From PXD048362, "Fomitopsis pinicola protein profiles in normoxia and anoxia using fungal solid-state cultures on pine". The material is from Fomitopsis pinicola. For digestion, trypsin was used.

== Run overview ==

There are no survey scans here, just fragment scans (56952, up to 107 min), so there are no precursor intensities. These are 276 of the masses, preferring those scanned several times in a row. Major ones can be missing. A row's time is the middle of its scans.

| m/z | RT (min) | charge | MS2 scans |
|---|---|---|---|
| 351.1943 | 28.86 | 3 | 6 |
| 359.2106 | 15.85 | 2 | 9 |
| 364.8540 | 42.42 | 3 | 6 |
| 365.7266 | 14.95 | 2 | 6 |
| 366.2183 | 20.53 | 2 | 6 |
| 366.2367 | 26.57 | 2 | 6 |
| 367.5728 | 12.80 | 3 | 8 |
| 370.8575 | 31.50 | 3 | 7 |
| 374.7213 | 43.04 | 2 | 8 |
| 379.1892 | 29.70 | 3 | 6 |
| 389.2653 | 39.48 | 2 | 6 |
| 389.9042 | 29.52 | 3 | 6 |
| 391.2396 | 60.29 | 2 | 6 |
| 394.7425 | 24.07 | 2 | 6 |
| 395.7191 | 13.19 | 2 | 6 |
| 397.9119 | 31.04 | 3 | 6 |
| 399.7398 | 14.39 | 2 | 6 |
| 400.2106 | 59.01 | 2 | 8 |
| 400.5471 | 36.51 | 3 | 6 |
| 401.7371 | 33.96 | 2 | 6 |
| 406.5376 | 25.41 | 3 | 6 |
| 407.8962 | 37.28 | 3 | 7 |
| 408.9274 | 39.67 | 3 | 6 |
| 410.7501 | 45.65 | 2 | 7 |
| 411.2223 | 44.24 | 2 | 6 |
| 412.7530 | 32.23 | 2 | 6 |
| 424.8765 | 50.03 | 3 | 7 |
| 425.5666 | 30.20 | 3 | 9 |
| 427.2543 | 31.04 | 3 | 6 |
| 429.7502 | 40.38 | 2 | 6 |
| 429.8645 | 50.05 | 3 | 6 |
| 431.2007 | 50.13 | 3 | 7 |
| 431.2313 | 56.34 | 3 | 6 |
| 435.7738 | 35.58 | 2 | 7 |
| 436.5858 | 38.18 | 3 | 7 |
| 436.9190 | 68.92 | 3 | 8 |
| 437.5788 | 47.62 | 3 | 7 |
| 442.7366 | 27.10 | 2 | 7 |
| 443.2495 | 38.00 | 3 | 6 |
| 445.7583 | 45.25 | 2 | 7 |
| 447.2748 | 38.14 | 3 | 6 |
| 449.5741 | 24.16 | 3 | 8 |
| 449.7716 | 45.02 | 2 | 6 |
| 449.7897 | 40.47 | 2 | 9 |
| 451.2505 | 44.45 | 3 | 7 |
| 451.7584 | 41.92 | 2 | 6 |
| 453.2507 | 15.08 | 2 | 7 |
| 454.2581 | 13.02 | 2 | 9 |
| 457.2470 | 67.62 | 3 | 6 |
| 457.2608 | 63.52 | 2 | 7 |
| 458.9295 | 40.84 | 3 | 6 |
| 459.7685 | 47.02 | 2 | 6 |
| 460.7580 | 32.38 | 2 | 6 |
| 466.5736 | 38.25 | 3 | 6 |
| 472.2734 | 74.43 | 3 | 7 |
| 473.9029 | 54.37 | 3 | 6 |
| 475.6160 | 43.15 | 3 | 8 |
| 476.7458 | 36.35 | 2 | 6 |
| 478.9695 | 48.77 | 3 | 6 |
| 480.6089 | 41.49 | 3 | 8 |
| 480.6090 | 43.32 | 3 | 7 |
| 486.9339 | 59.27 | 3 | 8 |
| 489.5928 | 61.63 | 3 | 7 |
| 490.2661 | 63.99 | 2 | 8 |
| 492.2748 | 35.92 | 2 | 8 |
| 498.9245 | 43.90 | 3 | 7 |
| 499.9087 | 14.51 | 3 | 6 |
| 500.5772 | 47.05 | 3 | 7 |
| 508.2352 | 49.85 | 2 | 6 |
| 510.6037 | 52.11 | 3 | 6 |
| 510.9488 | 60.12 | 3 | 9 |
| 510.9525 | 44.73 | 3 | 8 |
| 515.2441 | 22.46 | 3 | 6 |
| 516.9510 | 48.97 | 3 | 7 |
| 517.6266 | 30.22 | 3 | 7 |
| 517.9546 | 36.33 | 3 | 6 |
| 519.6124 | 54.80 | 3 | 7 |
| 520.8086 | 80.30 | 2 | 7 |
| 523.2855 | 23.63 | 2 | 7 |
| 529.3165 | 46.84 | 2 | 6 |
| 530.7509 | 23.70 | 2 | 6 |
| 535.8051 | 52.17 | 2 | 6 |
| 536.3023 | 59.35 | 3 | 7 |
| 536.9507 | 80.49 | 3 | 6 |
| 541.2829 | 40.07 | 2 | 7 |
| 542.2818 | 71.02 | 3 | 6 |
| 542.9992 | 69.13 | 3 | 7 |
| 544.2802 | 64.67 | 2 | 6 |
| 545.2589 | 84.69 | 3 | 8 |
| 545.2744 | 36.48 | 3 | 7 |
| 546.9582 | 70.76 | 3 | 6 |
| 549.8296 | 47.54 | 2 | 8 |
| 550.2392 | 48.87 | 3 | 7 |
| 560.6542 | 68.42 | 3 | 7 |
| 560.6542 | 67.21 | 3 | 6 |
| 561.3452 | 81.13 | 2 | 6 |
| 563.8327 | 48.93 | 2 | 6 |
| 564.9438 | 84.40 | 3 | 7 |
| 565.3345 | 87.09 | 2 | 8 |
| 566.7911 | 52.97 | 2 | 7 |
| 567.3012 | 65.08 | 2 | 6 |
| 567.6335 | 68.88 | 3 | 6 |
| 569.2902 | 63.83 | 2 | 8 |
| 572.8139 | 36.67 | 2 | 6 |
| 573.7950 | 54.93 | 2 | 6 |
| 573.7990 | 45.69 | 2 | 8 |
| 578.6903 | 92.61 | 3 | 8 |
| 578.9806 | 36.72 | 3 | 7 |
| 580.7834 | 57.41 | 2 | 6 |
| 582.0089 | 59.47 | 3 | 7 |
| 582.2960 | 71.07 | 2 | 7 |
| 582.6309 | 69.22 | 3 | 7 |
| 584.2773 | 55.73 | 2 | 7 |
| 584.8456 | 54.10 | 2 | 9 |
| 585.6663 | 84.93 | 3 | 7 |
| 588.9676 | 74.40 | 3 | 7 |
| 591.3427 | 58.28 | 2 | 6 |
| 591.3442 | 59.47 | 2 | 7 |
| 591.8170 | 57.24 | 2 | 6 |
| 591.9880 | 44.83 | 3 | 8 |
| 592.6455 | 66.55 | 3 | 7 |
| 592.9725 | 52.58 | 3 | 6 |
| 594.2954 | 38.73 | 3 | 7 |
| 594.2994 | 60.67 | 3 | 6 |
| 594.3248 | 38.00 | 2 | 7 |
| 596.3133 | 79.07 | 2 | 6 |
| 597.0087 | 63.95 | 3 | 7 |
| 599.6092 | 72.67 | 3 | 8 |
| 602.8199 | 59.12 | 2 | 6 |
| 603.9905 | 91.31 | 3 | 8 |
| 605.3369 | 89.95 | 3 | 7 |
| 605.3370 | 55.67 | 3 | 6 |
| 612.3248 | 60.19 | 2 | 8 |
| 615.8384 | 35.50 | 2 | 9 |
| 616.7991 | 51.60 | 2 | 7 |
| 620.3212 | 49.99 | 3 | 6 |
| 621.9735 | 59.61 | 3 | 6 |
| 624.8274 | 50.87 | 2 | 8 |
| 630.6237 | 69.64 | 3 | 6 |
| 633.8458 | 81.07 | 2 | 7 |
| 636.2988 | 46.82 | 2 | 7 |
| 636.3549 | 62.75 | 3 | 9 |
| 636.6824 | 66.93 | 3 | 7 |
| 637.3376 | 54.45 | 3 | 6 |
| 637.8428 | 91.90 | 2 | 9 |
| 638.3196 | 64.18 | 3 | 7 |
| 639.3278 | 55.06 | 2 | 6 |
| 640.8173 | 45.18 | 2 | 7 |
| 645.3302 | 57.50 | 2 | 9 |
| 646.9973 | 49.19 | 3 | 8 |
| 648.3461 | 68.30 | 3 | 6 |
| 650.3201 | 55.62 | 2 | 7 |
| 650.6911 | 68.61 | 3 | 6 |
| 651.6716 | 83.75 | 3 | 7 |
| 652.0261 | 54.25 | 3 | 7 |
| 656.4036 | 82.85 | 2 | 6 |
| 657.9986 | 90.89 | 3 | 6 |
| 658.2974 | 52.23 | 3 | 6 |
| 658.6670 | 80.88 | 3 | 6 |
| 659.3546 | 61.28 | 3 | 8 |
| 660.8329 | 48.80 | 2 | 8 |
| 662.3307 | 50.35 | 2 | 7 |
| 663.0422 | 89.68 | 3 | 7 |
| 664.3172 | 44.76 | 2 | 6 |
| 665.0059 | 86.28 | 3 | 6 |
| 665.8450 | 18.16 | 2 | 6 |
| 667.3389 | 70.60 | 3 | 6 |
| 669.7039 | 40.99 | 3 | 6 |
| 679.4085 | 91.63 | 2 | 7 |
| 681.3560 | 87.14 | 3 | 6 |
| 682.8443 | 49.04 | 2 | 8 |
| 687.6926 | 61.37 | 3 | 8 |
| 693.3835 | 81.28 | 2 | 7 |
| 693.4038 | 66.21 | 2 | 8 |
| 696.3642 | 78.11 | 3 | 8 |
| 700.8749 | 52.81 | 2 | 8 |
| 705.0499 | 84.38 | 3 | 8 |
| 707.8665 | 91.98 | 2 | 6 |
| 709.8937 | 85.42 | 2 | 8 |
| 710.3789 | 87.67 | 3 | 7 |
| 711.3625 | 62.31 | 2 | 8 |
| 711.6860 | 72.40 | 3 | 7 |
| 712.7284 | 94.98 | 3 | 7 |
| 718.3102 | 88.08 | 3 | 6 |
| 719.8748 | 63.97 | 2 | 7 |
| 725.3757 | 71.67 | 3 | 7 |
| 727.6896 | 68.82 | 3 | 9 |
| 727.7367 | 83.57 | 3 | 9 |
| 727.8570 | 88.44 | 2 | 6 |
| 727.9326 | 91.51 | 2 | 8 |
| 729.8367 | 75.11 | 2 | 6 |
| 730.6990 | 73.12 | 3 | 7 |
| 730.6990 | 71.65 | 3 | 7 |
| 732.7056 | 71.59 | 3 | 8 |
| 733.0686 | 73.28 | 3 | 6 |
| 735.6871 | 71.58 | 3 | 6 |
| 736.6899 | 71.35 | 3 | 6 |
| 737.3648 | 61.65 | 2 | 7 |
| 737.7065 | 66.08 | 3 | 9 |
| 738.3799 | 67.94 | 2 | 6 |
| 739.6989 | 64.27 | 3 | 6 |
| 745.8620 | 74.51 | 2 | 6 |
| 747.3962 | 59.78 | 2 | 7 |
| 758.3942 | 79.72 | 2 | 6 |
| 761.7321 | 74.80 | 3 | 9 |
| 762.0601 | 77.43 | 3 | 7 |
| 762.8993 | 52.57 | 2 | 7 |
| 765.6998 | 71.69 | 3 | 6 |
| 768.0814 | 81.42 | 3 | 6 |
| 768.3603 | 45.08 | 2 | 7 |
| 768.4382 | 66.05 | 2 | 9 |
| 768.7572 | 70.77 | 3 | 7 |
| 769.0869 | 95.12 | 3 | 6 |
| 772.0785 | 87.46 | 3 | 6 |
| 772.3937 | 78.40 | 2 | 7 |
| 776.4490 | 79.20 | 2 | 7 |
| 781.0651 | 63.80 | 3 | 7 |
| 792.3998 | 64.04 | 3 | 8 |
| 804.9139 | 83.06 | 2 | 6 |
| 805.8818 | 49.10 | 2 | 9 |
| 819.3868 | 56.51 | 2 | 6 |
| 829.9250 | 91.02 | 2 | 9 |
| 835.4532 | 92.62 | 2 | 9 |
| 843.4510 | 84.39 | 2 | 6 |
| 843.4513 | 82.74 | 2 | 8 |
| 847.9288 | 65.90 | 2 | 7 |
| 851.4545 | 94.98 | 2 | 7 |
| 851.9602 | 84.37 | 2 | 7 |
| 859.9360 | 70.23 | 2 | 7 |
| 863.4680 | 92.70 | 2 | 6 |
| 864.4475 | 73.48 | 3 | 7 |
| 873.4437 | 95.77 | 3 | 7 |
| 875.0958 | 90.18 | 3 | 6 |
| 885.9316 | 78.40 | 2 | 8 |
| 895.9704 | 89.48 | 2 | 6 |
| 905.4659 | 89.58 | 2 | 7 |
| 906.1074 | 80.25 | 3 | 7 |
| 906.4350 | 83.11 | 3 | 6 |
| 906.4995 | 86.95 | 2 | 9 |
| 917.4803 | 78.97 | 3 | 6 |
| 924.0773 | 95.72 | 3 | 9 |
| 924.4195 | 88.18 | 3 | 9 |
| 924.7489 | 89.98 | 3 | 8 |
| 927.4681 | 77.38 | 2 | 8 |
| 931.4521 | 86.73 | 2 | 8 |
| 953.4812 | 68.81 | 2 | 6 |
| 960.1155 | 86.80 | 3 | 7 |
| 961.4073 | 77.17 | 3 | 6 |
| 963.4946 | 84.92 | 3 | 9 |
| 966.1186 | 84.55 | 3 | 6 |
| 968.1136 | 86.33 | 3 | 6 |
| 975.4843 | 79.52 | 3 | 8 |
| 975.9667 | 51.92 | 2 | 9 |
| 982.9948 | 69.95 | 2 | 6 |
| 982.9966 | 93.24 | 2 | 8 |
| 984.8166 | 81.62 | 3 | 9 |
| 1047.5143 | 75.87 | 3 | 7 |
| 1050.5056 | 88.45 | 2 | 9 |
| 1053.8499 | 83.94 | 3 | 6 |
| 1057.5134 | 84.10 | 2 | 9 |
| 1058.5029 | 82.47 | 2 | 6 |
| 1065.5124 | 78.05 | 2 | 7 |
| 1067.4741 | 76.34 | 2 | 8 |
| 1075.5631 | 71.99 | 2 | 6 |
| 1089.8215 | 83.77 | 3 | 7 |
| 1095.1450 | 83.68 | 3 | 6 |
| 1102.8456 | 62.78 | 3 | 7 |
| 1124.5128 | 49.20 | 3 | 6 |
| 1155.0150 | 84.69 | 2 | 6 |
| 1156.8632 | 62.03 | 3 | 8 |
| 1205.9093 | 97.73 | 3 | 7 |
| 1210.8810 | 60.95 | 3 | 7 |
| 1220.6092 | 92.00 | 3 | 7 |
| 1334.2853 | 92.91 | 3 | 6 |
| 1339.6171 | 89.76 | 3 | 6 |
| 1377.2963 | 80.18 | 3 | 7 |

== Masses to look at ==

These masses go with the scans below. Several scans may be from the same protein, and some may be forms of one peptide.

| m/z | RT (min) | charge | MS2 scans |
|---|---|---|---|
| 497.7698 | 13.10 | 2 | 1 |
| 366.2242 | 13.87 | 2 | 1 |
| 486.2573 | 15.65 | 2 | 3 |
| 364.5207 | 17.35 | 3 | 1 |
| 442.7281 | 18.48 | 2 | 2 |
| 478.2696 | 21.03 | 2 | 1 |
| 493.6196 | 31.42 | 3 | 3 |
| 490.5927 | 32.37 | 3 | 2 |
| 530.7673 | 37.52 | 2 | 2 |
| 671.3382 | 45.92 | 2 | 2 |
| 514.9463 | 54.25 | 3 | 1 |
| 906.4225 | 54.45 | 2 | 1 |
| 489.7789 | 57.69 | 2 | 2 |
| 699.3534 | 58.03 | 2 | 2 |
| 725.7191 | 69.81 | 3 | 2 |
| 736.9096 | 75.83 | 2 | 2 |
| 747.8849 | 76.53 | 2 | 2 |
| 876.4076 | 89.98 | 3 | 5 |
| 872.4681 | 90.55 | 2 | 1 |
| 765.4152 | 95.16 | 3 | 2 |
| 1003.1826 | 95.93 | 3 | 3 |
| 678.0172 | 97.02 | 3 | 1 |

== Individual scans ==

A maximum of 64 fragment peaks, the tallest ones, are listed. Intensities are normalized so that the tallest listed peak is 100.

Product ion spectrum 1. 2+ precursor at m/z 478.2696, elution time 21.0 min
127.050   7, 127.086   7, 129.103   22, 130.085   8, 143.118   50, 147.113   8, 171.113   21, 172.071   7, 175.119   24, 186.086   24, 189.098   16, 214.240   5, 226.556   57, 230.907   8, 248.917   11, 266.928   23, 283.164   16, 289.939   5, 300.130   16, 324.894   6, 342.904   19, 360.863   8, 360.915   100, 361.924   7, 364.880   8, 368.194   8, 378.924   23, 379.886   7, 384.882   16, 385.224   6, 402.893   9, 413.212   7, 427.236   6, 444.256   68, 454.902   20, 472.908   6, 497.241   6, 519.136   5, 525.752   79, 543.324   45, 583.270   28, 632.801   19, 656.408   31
Sequences that fit: {"GGGQIVPTAR": "almost certain"}
Protein: Calnexin (FOMPIDRAFT_1040529, S8FQB4, Fomitopsis schrenkii)
Annotation: y4 at 444.256; y5 at 543.324; y6 at 656.408; y1 at 175.119; b4 at 300.130; b5 at 413.212; b3 at 172.071

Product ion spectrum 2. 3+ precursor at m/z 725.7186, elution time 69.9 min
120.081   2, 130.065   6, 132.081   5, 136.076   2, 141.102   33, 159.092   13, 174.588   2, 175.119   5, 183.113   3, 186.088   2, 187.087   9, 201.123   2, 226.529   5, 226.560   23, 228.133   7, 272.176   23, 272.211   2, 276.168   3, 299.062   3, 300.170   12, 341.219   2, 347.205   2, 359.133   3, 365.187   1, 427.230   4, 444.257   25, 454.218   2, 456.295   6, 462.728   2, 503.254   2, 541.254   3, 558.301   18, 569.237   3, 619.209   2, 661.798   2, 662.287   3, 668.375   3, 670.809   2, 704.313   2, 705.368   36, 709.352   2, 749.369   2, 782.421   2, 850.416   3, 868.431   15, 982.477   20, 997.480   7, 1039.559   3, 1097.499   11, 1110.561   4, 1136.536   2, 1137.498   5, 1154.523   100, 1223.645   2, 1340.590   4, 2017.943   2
Sequences that fit: {"HTIEEVNTVISGINPDPALR": "highly likely"}
Protein: Calnexin (FOMPIDRAFT_1040529, S8FQB4, Fomitopsis schrenkii)
Annotation: y4 at 456.295; y1 at 175.119; y6 at 668.375; y10 at 1039.559; y7 at 782.421; b8^2+ at 462.728; b11 at 1223.645; b6 at 709.352; b9-H2O^2+ at 503.254; b8-NH3^2+ at 454.218
Likely co-fragmented peptide: GAVLLFTASEVESK (2+), giving b3 at 228.133; b4 at 341.219; y7 at 749.369; y8 at 850.416

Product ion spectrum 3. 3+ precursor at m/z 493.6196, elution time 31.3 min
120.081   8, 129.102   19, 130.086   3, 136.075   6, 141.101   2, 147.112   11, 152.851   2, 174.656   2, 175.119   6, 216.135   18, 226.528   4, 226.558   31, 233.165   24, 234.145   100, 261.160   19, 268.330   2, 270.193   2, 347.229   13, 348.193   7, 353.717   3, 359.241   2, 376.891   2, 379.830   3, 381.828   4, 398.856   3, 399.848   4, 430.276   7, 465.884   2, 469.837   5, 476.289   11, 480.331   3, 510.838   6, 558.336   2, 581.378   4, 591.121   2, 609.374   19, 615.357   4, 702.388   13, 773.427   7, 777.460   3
Sequences that fit: {"LRPLEPASGQALAR": "almost certain"}
Protein: Calnexin (FOMPIDRAFT_1040529, S8FQB4, Fomitopsis schrenkii)
Annotation: b5 at 609.374; y7 at 702.388; y4 at 430.276; y8 at 773.427; y1 at 175.119; y6 at 615.357; a5 at 581.378; b6^2+ at 353.717; b4 at 480.331; b7 at 777.460; b2 at 270.193; y3 at 359.241; y5 at 558.336

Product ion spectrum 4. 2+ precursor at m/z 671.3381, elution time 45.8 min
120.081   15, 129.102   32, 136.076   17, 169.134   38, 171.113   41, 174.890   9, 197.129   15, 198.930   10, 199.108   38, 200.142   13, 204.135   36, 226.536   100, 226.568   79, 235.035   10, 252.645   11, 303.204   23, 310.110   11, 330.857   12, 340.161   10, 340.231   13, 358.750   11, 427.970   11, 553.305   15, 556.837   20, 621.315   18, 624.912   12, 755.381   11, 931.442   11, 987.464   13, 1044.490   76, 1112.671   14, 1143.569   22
Sequences that fit: {"TPVGGETFSYVGK": "almost certain"}
Protein: Calnexin (FOMPIDRAFT_1040529, S8FQB4, Fomitopsis schrenkii)
Annotation: y10 at 1044.490; a2 at 171.113; b2 at 199.108; y2 at 204.135; y1-H2O at 129.102; y3 at 303.204; y11 at 1143.569; Imm-Y at 136.076; y5 at 553.305; Imm-F at 120.081

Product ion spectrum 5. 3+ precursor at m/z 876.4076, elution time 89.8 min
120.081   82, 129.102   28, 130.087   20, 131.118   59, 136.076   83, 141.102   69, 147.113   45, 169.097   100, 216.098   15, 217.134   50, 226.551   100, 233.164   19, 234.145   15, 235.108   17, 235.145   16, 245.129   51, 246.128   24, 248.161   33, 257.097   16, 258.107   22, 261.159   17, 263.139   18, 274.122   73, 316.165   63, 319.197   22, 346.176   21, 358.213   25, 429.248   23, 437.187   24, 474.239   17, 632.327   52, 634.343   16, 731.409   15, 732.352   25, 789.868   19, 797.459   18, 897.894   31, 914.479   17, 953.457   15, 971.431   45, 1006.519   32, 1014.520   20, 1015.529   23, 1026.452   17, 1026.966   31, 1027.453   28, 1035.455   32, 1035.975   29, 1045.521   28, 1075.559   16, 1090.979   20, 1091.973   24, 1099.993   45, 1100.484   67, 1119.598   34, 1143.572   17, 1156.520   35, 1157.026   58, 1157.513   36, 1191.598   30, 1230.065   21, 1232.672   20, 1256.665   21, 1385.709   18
Sequences that fit: {"APFLEQFTDDWSDRWTPSEATK": "almost certain"}
Protein: Calnexin (FOMPIDRAFT_1040529, S8FQB4, Fomitopsis schrenkii)
Annotation: b2 at 169.097; Imm-F at 120.081; a2 at 141.102; b3 at 316.165; y19^2+ iso1 at 1157.026; y6 at 632.327; y16^2+ at 971.431; y18^2+ at 1099.993; y1 at 147.113; y19^2+ at 1156.520; y2 at 248.161; y17^2+ at 1035.455; y17-NH3^2+ at 1026.966; y15^2+ at 897.894; y1-H2O at 129.102; int PFL at 358.213; y12^2+ at 732.352; b4 at 429.248; y3 at 319.197; y20^2+ at 1230.065; y1-NH3 at 130.087; y18-H2O^2+ at 1090.979; y13^2+ at 789.868; y17-H2O^2+ at 1026.452; y9 at 1075.559

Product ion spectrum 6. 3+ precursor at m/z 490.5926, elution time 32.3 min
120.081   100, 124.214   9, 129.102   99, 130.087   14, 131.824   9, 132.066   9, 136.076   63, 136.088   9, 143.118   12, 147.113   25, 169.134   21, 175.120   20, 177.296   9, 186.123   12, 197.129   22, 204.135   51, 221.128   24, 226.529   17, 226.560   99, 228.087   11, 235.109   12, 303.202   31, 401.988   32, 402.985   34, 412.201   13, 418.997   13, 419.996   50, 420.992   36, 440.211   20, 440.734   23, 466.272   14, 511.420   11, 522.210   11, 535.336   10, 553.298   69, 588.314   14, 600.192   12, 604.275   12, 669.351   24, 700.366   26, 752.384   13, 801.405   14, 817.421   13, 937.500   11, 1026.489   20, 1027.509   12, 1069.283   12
Relative to scan 4, this peptide measures about 128.09 Da heavier. Recurring here: that scan's y2, y3 and y5.
Sequences that fit: {"KTPVGGETFSYVGK": "almost certain"}
Protein: Calnexin (FOMPIDRAFT_1040529, S8FQB4, Fomitopsis schrenkii)
Annotation: Imm-F at 120.081; y1-H2O at 129.102; y5 at 553.298; Imm-Y at 136.076; y2 at 204.135; y3 at 303.202; y6 at 700.366; y1 at 147.113; b7 at 669.351; int PVGGE at 440.211; y10-H2O at 1026.489; y1-NH3 at 130.087; y4 at 466.272; y7 at 801.405; b8-H2O at 752.384; y2-H2O at 186.123

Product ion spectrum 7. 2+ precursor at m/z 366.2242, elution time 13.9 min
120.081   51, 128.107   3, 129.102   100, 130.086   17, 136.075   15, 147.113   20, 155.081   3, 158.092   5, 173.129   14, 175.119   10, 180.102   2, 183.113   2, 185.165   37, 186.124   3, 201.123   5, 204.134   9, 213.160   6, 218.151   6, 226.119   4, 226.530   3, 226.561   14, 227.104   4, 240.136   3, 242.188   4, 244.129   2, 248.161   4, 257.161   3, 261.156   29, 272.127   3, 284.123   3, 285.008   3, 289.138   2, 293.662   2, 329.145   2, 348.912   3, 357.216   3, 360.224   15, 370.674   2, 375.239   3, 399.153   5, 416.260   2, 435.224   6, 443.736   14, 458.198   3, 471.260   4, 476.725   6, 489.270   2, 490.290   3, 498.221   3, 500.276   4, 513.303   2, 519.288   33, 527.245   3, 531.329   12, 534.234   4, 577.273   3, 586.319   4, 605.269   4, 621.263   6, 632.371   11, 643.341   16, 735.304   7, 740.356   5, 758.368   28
Sequences that fit: unassigned
Part of the spectrum fits: VLKDGPEVGGK (3+), giving y1 at 147.113; y2 at 204.134; b2 at 213.160; y3 at 261.156; y4 at 360.224; y5 at 489.270; b5 at 513.303; y6 at 586.319; y7 at 643.341; y8 at 758.368

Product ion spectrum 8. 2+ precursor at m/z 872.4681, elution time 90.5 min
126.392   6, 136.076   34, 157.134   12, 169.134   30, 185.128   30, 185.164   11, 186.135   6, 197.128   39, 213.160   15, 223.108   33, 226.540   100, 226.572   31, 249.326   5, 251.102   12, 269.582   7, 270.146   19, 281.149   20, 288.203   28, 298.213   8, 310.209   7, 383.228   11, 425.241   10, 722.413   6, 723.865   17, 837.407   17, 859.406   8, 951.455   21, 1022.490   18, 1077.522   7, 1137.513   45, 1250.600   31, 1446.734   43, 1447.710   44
Sequences that fit: {"ALIPVIDANGFETDLR": "almost certain"}
Protein: Calnexin (FOMPIDRAFT_1040529, S8FQB4, Fomitopsis schrenkii)
Annotation: y10 at 1137.513; y13 at 1446.734; y11 at 1250.600; b2 at 185.128; y2 at 288.203; y8 at 951.455; y9 at 1022.490; y13^2+ at 723.865; y7 at 837.407; a2 at 157.134; int PVID at 425.241; b3 at 298.213

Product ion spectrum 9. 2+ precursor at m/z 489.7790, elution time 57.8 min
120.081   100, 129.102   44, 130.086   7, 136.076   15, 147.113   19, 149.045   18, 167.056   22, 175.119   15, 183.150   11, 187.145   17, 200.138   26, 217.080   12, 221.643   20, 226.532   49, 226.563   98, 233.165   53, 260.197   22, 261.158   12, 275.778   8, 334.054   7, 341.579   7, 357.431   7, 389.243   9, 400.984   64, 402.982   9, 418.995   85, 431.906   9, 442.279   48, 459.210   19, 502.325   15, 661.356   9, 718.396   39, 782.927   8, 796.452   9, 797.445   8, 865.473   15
Sequences that fit: {"LFSEIEIK": "almost certain"}
Protein: Calnexin (FOMPIDRAFT_1040529, S8FQB4, Fomitopsis schrenkii)
Annotation: Imm-F at 120.081; a2 at 233.165; y1-H2O at 129.102; y6 at 718.396; y2 at 260.197; int SEIE at 459.210; y1 at 147.113; y7 at 865.473; y4 at 502.325; b2 at 261.158; y3 at 389.243; y1-NH3 at 130.086

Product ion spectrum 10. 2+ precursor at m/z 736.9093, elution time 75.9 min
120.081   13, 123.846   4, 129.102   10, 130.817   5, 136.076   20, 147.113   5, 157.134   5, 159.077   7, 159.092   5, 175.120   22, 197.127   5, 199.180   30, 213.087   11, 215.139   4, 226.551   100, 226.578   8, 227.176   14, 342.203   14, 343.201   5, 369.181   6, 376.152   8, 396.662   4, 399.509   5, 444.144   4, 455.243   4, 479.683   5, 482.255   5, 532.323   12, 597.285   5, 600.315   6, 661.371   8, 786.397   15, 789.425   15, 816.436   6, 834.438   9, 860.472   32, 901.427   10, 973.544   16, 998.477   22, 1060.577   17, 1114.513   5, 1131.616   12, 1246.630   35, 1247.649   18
Sequences that fit: {"ILDASLAQEPIFR": "almost certain"}
Protein: Calnexin (FOMPIDRAFT_1040529, S8FQB4, Fomitopsis schrenkii)
Annotation: y11 at 1246.630; y7 at 860.472; a2 at 199.180; y1 at 175.120; y9 at 1060.577; y8 at 973.544; y6 at 789.425; b3 at 342.203; b2 at 227.176; Imm-F at 120.081; y4 at 532.323; y10 at 1131.616; y5 at 661.371; int AS at 159.077; b5-H2O at 482.255

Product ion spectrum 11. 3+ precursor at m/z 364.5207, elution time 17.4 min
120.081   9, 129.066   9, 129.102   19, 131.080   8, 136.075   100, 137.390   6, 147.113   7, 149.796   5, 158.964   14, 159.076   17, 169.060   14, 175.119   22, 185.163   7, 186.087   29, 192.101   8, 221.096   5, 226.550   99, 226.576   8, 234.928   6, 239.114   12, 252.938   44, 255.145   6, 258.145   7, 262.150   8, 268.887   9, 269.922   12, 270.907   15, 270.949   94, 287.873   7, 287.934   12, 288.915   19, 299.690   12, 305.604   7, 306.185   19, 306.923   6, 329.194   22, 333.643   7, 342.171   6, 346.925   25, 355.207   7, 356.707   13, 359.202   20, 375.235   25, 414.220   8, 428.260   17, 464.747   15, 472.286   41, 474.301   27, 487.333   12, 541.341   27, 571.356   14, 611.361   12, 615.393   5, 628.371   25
Sequences that fit: {"YTDTHVLSR": "almost certain"}
Protein: Calnexin (FOMPIDRAFT_1040529, S8FQB4, Fomitopsis schrenkii)
Annotation: Imm-Y at 136.075; y4 at 474.301; y3 at 375.235; y1 at 175.119; y5^2+ at 306.185; y8^2+ at 464.747; y6^2+ at 356.707; y5 at 611.361; y2 at 262.150; y7^2+ at 414.220
Likely co-fragmented peptide: TGVISPR (2+), giving b2 at 159.076; b3 at 258.145; y3 at 359.202; y4 at 472.286; y5 at 571.356

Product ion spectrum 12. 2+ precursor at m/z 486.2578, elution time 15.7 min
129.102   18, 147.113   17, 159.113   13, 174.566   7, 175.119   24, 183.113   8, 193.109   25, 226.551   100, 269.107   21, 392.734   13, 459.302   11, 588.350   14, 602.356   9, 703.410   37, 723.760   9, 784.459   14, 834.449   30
Sequences that fit: {"HMTQSVLR": "almost certain"}
Protein: Calnexin (FOMPIDRAFT_1040529, S8FQB4, Fomitopsis schrenkii)
Annotation: y6 at 703.410; y7 at 834.449; y1 at 175.119; b2 at 269.107; y5 at 602.356

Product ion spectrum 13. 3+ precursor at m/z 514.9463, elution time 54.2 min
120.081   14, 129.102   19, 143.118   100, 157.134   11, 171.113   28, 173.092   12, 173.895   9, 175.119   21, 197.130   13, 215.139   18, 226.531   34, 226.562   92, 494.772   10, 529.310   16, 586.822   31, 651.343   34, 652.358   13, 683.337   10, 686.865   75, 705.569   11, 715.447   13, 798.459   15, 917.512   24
Sequences that fit: {"GIAEDIETGRVNLR": "highly likely"}
Protein: Calnexin (FOMPIDRAFT_1040529, S8FQB4, Fomitopsis schrenkii)
Annotation: a2 at 143.118; y12^2+ at 686.865; y11^2+ at 651.343; y10^2+ at 586.822; b2 at 171.113; y1 at 175.119; y9^2+ at 529.310; y7-NH3 at 798.459

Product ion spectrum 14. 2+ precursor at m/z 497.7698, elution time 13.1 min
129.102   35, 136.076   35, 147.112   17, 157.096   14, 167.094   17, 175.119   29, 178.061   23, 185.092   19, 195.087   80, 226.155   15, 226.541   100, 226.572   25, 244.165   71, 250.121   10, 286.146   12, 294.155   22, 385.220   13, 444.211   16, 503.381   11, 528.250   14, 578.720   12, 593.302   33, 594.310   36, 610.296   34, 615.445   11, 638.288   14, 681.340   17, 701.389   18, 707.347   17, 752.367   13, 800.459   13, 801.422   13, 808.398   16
Sequences that fit: {"GHVTQDIPK": "almost certain"}
Protein: Calnexin (FOMPIDRAFT_1040529, S8FQB4, Fomitopsis schrenkii)
Annotation: b2 at 195.087; y2 at 244.165; y1-H2O at 129.102; a6 at 610.296; b3 at 294.155; y6 at 701.389; y1 at 147.112; a2 at 167.094; int VTQD at 444.211; y2-H2O at 226.155; b6 at 638.288; y7 at 800.459

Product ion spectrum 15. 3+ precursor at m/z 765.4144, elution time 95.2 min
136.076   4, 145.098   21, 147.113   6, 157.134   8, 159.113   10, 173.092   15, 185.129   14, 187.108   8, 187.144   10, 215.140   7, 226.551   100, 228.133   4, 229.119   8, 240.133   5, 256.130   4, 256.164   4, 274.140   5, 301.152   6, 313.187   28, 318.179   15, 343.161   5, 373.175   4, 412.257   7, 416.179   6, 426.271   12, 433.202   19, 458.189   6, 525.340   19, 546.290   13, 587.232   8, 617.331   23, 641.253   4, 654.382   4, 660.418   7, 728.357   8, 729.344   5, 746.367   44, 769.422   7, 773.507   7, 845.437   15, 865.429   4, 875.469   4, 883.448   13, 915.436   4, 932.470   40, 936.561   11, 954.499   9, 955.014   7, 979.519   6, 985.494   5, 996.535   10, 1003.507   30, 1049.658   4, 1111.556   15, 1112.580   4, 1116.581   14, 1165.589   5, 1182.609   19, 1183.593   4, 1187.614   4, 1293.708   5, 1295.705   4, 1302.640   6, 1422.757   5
Sequences that fit: {"TATLASVDLEDELYIFRPIK": "highly likely"}
Protein: Calnexin (FOMPIDRAFT_1040529, S8FQB4, Fomitopsis schrenkii)
Annotation: a2 at 145.098; b2 at 173.092; y7 at 936.561; y16^2+ at 954.499; y5 at 660.418; y6 at 773.507; y1 at 147.113; y11 at 1422.757; b3 at 274.140; y10 at 1293.708; b3-H2O at 256.130; y14^2+ at 875.469; y8 at 1049.658; Imm-Y at 136.076

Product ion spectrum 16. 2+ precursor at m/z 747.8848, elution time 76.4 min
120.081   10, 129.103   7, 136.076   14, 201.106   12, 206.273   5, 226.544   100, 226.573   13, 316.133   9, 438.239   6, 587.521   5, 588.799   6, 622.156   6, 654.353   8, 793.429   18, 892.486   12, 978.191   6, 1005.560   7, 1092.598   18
Sequences that fit: {"SSPMSLVLQNSFGK": "highly likely"}
Protein: Calnexin (FOMPIDRAFT_1040529, S8FQB4, Fomitopsis schrenkii)
Annotation: y10 at 1092.598; y7 at 793.429; y8 at 892.486; Imm-F at 120.081; int SPM at 316.133; y9 at 1005.560; y1-H2O at 129.103; y4 at 438.239

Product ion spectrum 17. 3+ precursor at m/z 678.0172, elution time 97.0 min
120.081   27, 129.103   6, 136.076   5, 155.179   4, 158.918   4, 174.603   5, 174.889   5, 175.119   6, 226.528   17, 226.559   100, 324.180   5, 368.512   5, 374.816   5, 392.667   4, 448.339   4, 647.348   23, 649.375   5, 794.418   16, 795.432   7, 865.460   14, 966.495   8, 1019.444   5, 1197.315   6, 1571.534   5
Sequences that fit: {"FDKGFLLNMTAFPEFVR": "highly likely"}
Protein: Calnexin (FOMPIDRAFT_1040529, S8FQB4, Fomitopsis schrenkii)
Annotation: Imm-F at 120.081; y5 at 647.348; y6 at 794.418; y7 at 865.460; y8 at 966.495; y1 at 175.119; y5^2+ at 324.180

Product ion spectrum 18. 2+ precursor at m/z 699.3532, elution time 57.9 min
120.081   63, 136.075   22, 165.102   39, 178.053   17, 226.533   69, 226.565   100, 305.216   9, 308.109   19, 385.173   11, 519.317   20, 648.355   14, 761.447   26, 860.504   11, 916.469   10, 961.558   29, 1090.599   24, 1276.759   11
Sequences that fit: {"FC[+57.0215]ETVLETSALK": "almost certain"}
Protein: Calnexin (FOMPIDRAFT_1040529, S8FQB4, Fomitopsis schrenkii)
Annotation: Imm-F at 120.081; y9 at 961.558; y7 at 761.447; y10 at 1090.599; y5 at 519.317; b2 at 308.109; y6 at 648.355; y8 at 860.504

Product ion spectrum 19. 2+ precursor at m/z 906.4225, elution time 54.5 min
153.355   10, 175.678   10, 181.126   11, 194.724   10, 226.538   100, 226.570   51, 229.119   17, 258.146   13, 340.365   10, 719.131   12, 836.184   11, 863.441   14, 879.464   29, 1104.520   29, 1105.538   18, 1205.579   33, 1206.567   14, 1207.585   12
Sequences that fit: {"VENTYTGPMSDELVEK": "about even"}
Protein: Calnexin (FOMPIDRAFT_1040529, S8FQB4, Fomitopsis schrenkii), if the peptide is right
Annotation: y11 at 1205.579; y10 at 1104.520; b2 at 229.119; y2-H2O at 258.146

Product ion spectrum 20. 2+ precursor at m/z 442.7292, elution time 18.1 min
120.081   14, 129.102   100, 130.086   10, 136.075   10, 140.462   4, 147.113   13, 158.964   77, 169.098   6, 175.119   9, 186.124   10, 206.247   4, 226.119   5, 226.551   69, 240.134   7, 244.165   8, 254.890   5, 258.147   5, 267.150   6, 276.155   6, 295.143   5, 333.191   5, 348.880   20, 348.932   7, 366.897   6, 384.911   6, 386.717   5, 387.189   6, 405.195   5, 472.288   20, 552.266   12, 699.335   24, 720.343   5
Sequences that fit: {"GKFFEEK": "almost certain"}
Protein: Calnexin (FOMPIDRAFT_1040529, S8FQB4, Fomitopsis schrenkii)
Annotation: y1-H2O at 129.102; y5 at 699.335; Imm-F at 120.081; y1 at 147.113; y4 at 552.266; y1-NH3 at 130.086; b2 at 186.124; b2-NH3 at 169.098; y2 at 276.155; y3-H2O at 387.189; y2-H2O at 258.147; b3 at 333.191; y3 at 405.195

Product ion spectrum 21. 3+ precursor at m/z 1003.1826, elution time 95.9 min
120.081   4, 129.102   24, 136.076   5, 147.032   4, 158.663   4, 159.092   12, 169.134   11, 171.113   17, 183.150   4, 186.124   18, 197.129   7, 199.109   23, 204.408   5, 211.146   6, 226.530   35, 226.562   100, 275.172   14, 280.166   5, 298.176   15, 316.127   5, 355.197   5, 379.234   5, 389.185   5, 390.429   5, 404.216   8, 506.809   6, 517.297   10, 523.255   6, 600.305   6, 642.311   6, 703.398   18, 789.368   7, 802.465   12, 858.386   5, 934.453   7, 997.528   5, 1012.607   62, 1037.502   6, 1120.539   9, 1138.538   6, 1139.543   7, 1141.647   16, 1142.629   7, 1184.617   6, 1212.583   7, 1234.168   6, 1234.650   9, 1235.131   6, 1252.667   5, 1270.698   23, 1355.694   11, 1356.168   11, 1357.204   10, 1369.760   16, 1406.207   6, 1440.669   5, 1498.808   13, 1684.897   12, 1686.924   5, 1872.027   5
Sequences that fit: {"TPVGGETFSYVGKWEVEEPIVSVIEGAK": "almost certain"}
Protein: Calnexin (FOMPIDRAFT_1040529, S8FQB4, Fomitopsis schrenkii)
Annotation: y10 at 1012.607; y1-H2O at 129.102; y12 at 1270.698; b2 at 199.109; y7 at 703.398; int GK at 186.124; a2 at 171.113; y13 at 1369.760; y11 at 1141.647; b3 at 298.176; y3 at 275.172; y14 at 1498.808; y8 at 802.465; y15 at 1684.897; Imm-W at 159.092; int PV-CO at 169.134; y25^2+ at 1355.694; y5 at 517.297; b11-H2O at 1120.539; y4 at 404.216; b11 iso1 at 1139.543; b8 at 789.368; int PV at 197.129; b11 at 1138.538; y10^2+ at 506.809; b7 at 642.311; int PI at 211.146; b6-H2O at 523.255; y12-H2O at 1252.667; Imm-Y at 136.076; b4 at 355.197; b9-H2O at 858.386; b3-H2O at 280.166; Imm-F at 120.081; int PI-CO at 183.150

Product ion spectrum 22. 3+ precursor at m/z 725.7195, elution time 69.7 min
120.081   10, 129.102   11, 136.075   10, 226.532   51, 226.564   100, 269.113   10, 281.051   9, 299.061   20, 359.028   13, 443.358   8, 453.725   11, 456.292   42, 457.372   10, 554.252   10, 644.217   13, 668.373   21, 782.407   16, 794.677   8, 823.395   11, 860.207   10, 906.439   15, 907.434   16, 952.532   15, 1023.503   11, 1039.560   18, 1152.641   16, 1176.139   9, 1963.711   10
Same precursor as scan 2 and at about the same time. The peaks in common include that scan's y4, y6, y7 and y10.
Sequences that fit: {"HTIEEVNTVISGINPDPALR": "highly likely"}
Protein: Calnexin (FOMPIDRAFT_1040529, S8FQB4, Fomitopsis schrenkii)
Annotation: y4 at 456.292; y6 at 668.373; y10 at 1039.560; y11 at 1152.641; y7 at 782.407; b8-H2O at 906.439; y9 at 952.532; b8-H2O^2+ at 453.725; b9 at 1023.503; b7 at 823.395

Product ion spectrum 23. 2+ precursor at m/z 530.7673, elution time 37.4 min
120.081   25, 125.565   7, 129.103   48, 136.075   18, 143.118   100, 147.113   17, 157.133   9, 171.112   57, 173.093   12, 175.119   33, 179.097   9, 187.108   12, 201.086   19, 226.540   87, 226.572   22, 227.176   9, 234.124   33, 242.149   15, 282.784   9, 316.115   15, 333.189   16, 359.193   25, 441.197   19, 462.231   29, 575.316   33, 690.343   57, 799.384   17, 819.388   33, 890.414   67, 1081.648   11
Sequences that fit: {"GIAEDIETGR": "almost certain"}
Protein: Calnexin (FOMPIDRAFT_1040529, S8FQB4, Fomitopsis schrenkii)
Annotation: a2 at 143.118; b2 at 171.112; y6 at 690.343; y7 at 819.388; y5 at 575.316; y1 at 175.119; y4 at 462.231; int AE at 201.086; y3 at 333.189; b3 at 242.149; int AED at 316.115; int AE-CO at 173.093

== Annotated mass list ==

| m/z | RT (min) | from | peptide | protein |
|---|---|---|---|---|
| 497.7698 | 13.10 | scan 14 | GHVTQDIPK | Calnexin (S8FQB4) |
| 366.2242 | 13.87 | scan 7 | unlabelled | - |
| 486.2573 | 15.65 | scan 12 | HMTQSVLR | Calnexin (S8FQB4) |
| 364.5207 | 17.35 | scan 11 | YTDTHVLSR | Calnexin (S8FQB4) |
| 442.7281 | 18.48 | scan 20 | GKFFEEK | Calnexin (S8FQB4) |
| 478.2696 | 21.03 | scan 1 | GGGQIVPTAR | Calnexin (S8FQB4) |
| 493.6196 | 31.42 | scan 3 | LRPLEPASGQALAR | Calnexin (S8FQB4) |
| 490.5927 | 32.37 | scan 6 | KTPVGGETFSYVGK | Calnexin (S8FQB4) |
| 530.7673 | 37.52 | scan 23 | GIAEDIETGR | Calnexin (S8FQB4) |
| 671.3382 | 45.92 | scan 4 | TPVGGETFSYVGK | Calnexin (S8FQB4) |
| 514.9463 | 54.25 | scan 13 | GIAEDIETGRVNLR | Calnexin (S8FQB4) |
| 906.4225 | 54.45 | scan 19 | VENTYTGPMSDELVEK (uncertain) | Calnexin (S8FQB4), if the peptide is right |
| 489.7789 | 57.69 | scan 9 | LFSEIEIK | Calnexin (S8FQB4) |
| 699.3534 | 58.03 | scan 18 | FC[+57.0215]ETVLETSALK | Calnexin (S8FQB4) |
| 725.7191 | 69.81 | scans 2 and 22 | HTIEEVNTVISGINPDPALR | Calnexin (S8FQB4) |
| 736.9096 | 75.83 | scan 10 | ILDASLAQEPIFR | Calnexin (S8FQB4) |
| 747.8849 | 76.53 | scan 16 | SSPMSLVLQNSFGK | Calnexin (S8FQB4) |
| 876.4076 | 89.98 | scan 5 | APFLEQFTDDWSDRWTPSEATK | Calnexin (S8FQB4) |
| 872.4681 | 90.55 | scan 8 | ALIPVIDANGFETDLR | Calnexin (S8FQB4) |
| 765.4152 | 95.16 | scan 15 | TATLASVDLEDELYIFRPIK | Calnexin (S8FQB4) |
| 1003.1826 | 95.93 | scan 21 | TPVGGETFSYVGKWEVEEPIVSVIEGAK | Calnexin (S8FQB4) |
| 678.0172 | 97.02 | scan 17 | FDKGFLLNMTAFPEFVR | Calnexin (S8FQB4) |

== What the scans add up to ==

- Scans 1, 2, 3, 4, 5, 6, 8, 9, 10, 11, 12, 13, 14, 15, 16, 17, 18, 20, 21, 22 and 23: 20 peptides of Calnexin (FOMPIDRAFT_1040529, S8FQB4, Fomitopsis schrenkii). These scans cover residues 129-145, 181-189, 197-210, 294-313, 576-603, 661-668, 676-687, 709-722, 729-735, 805-827, 869-877, 887-902, 932-945 and 1014-1064 of its 1528 residues. Scan 19 may belong here too.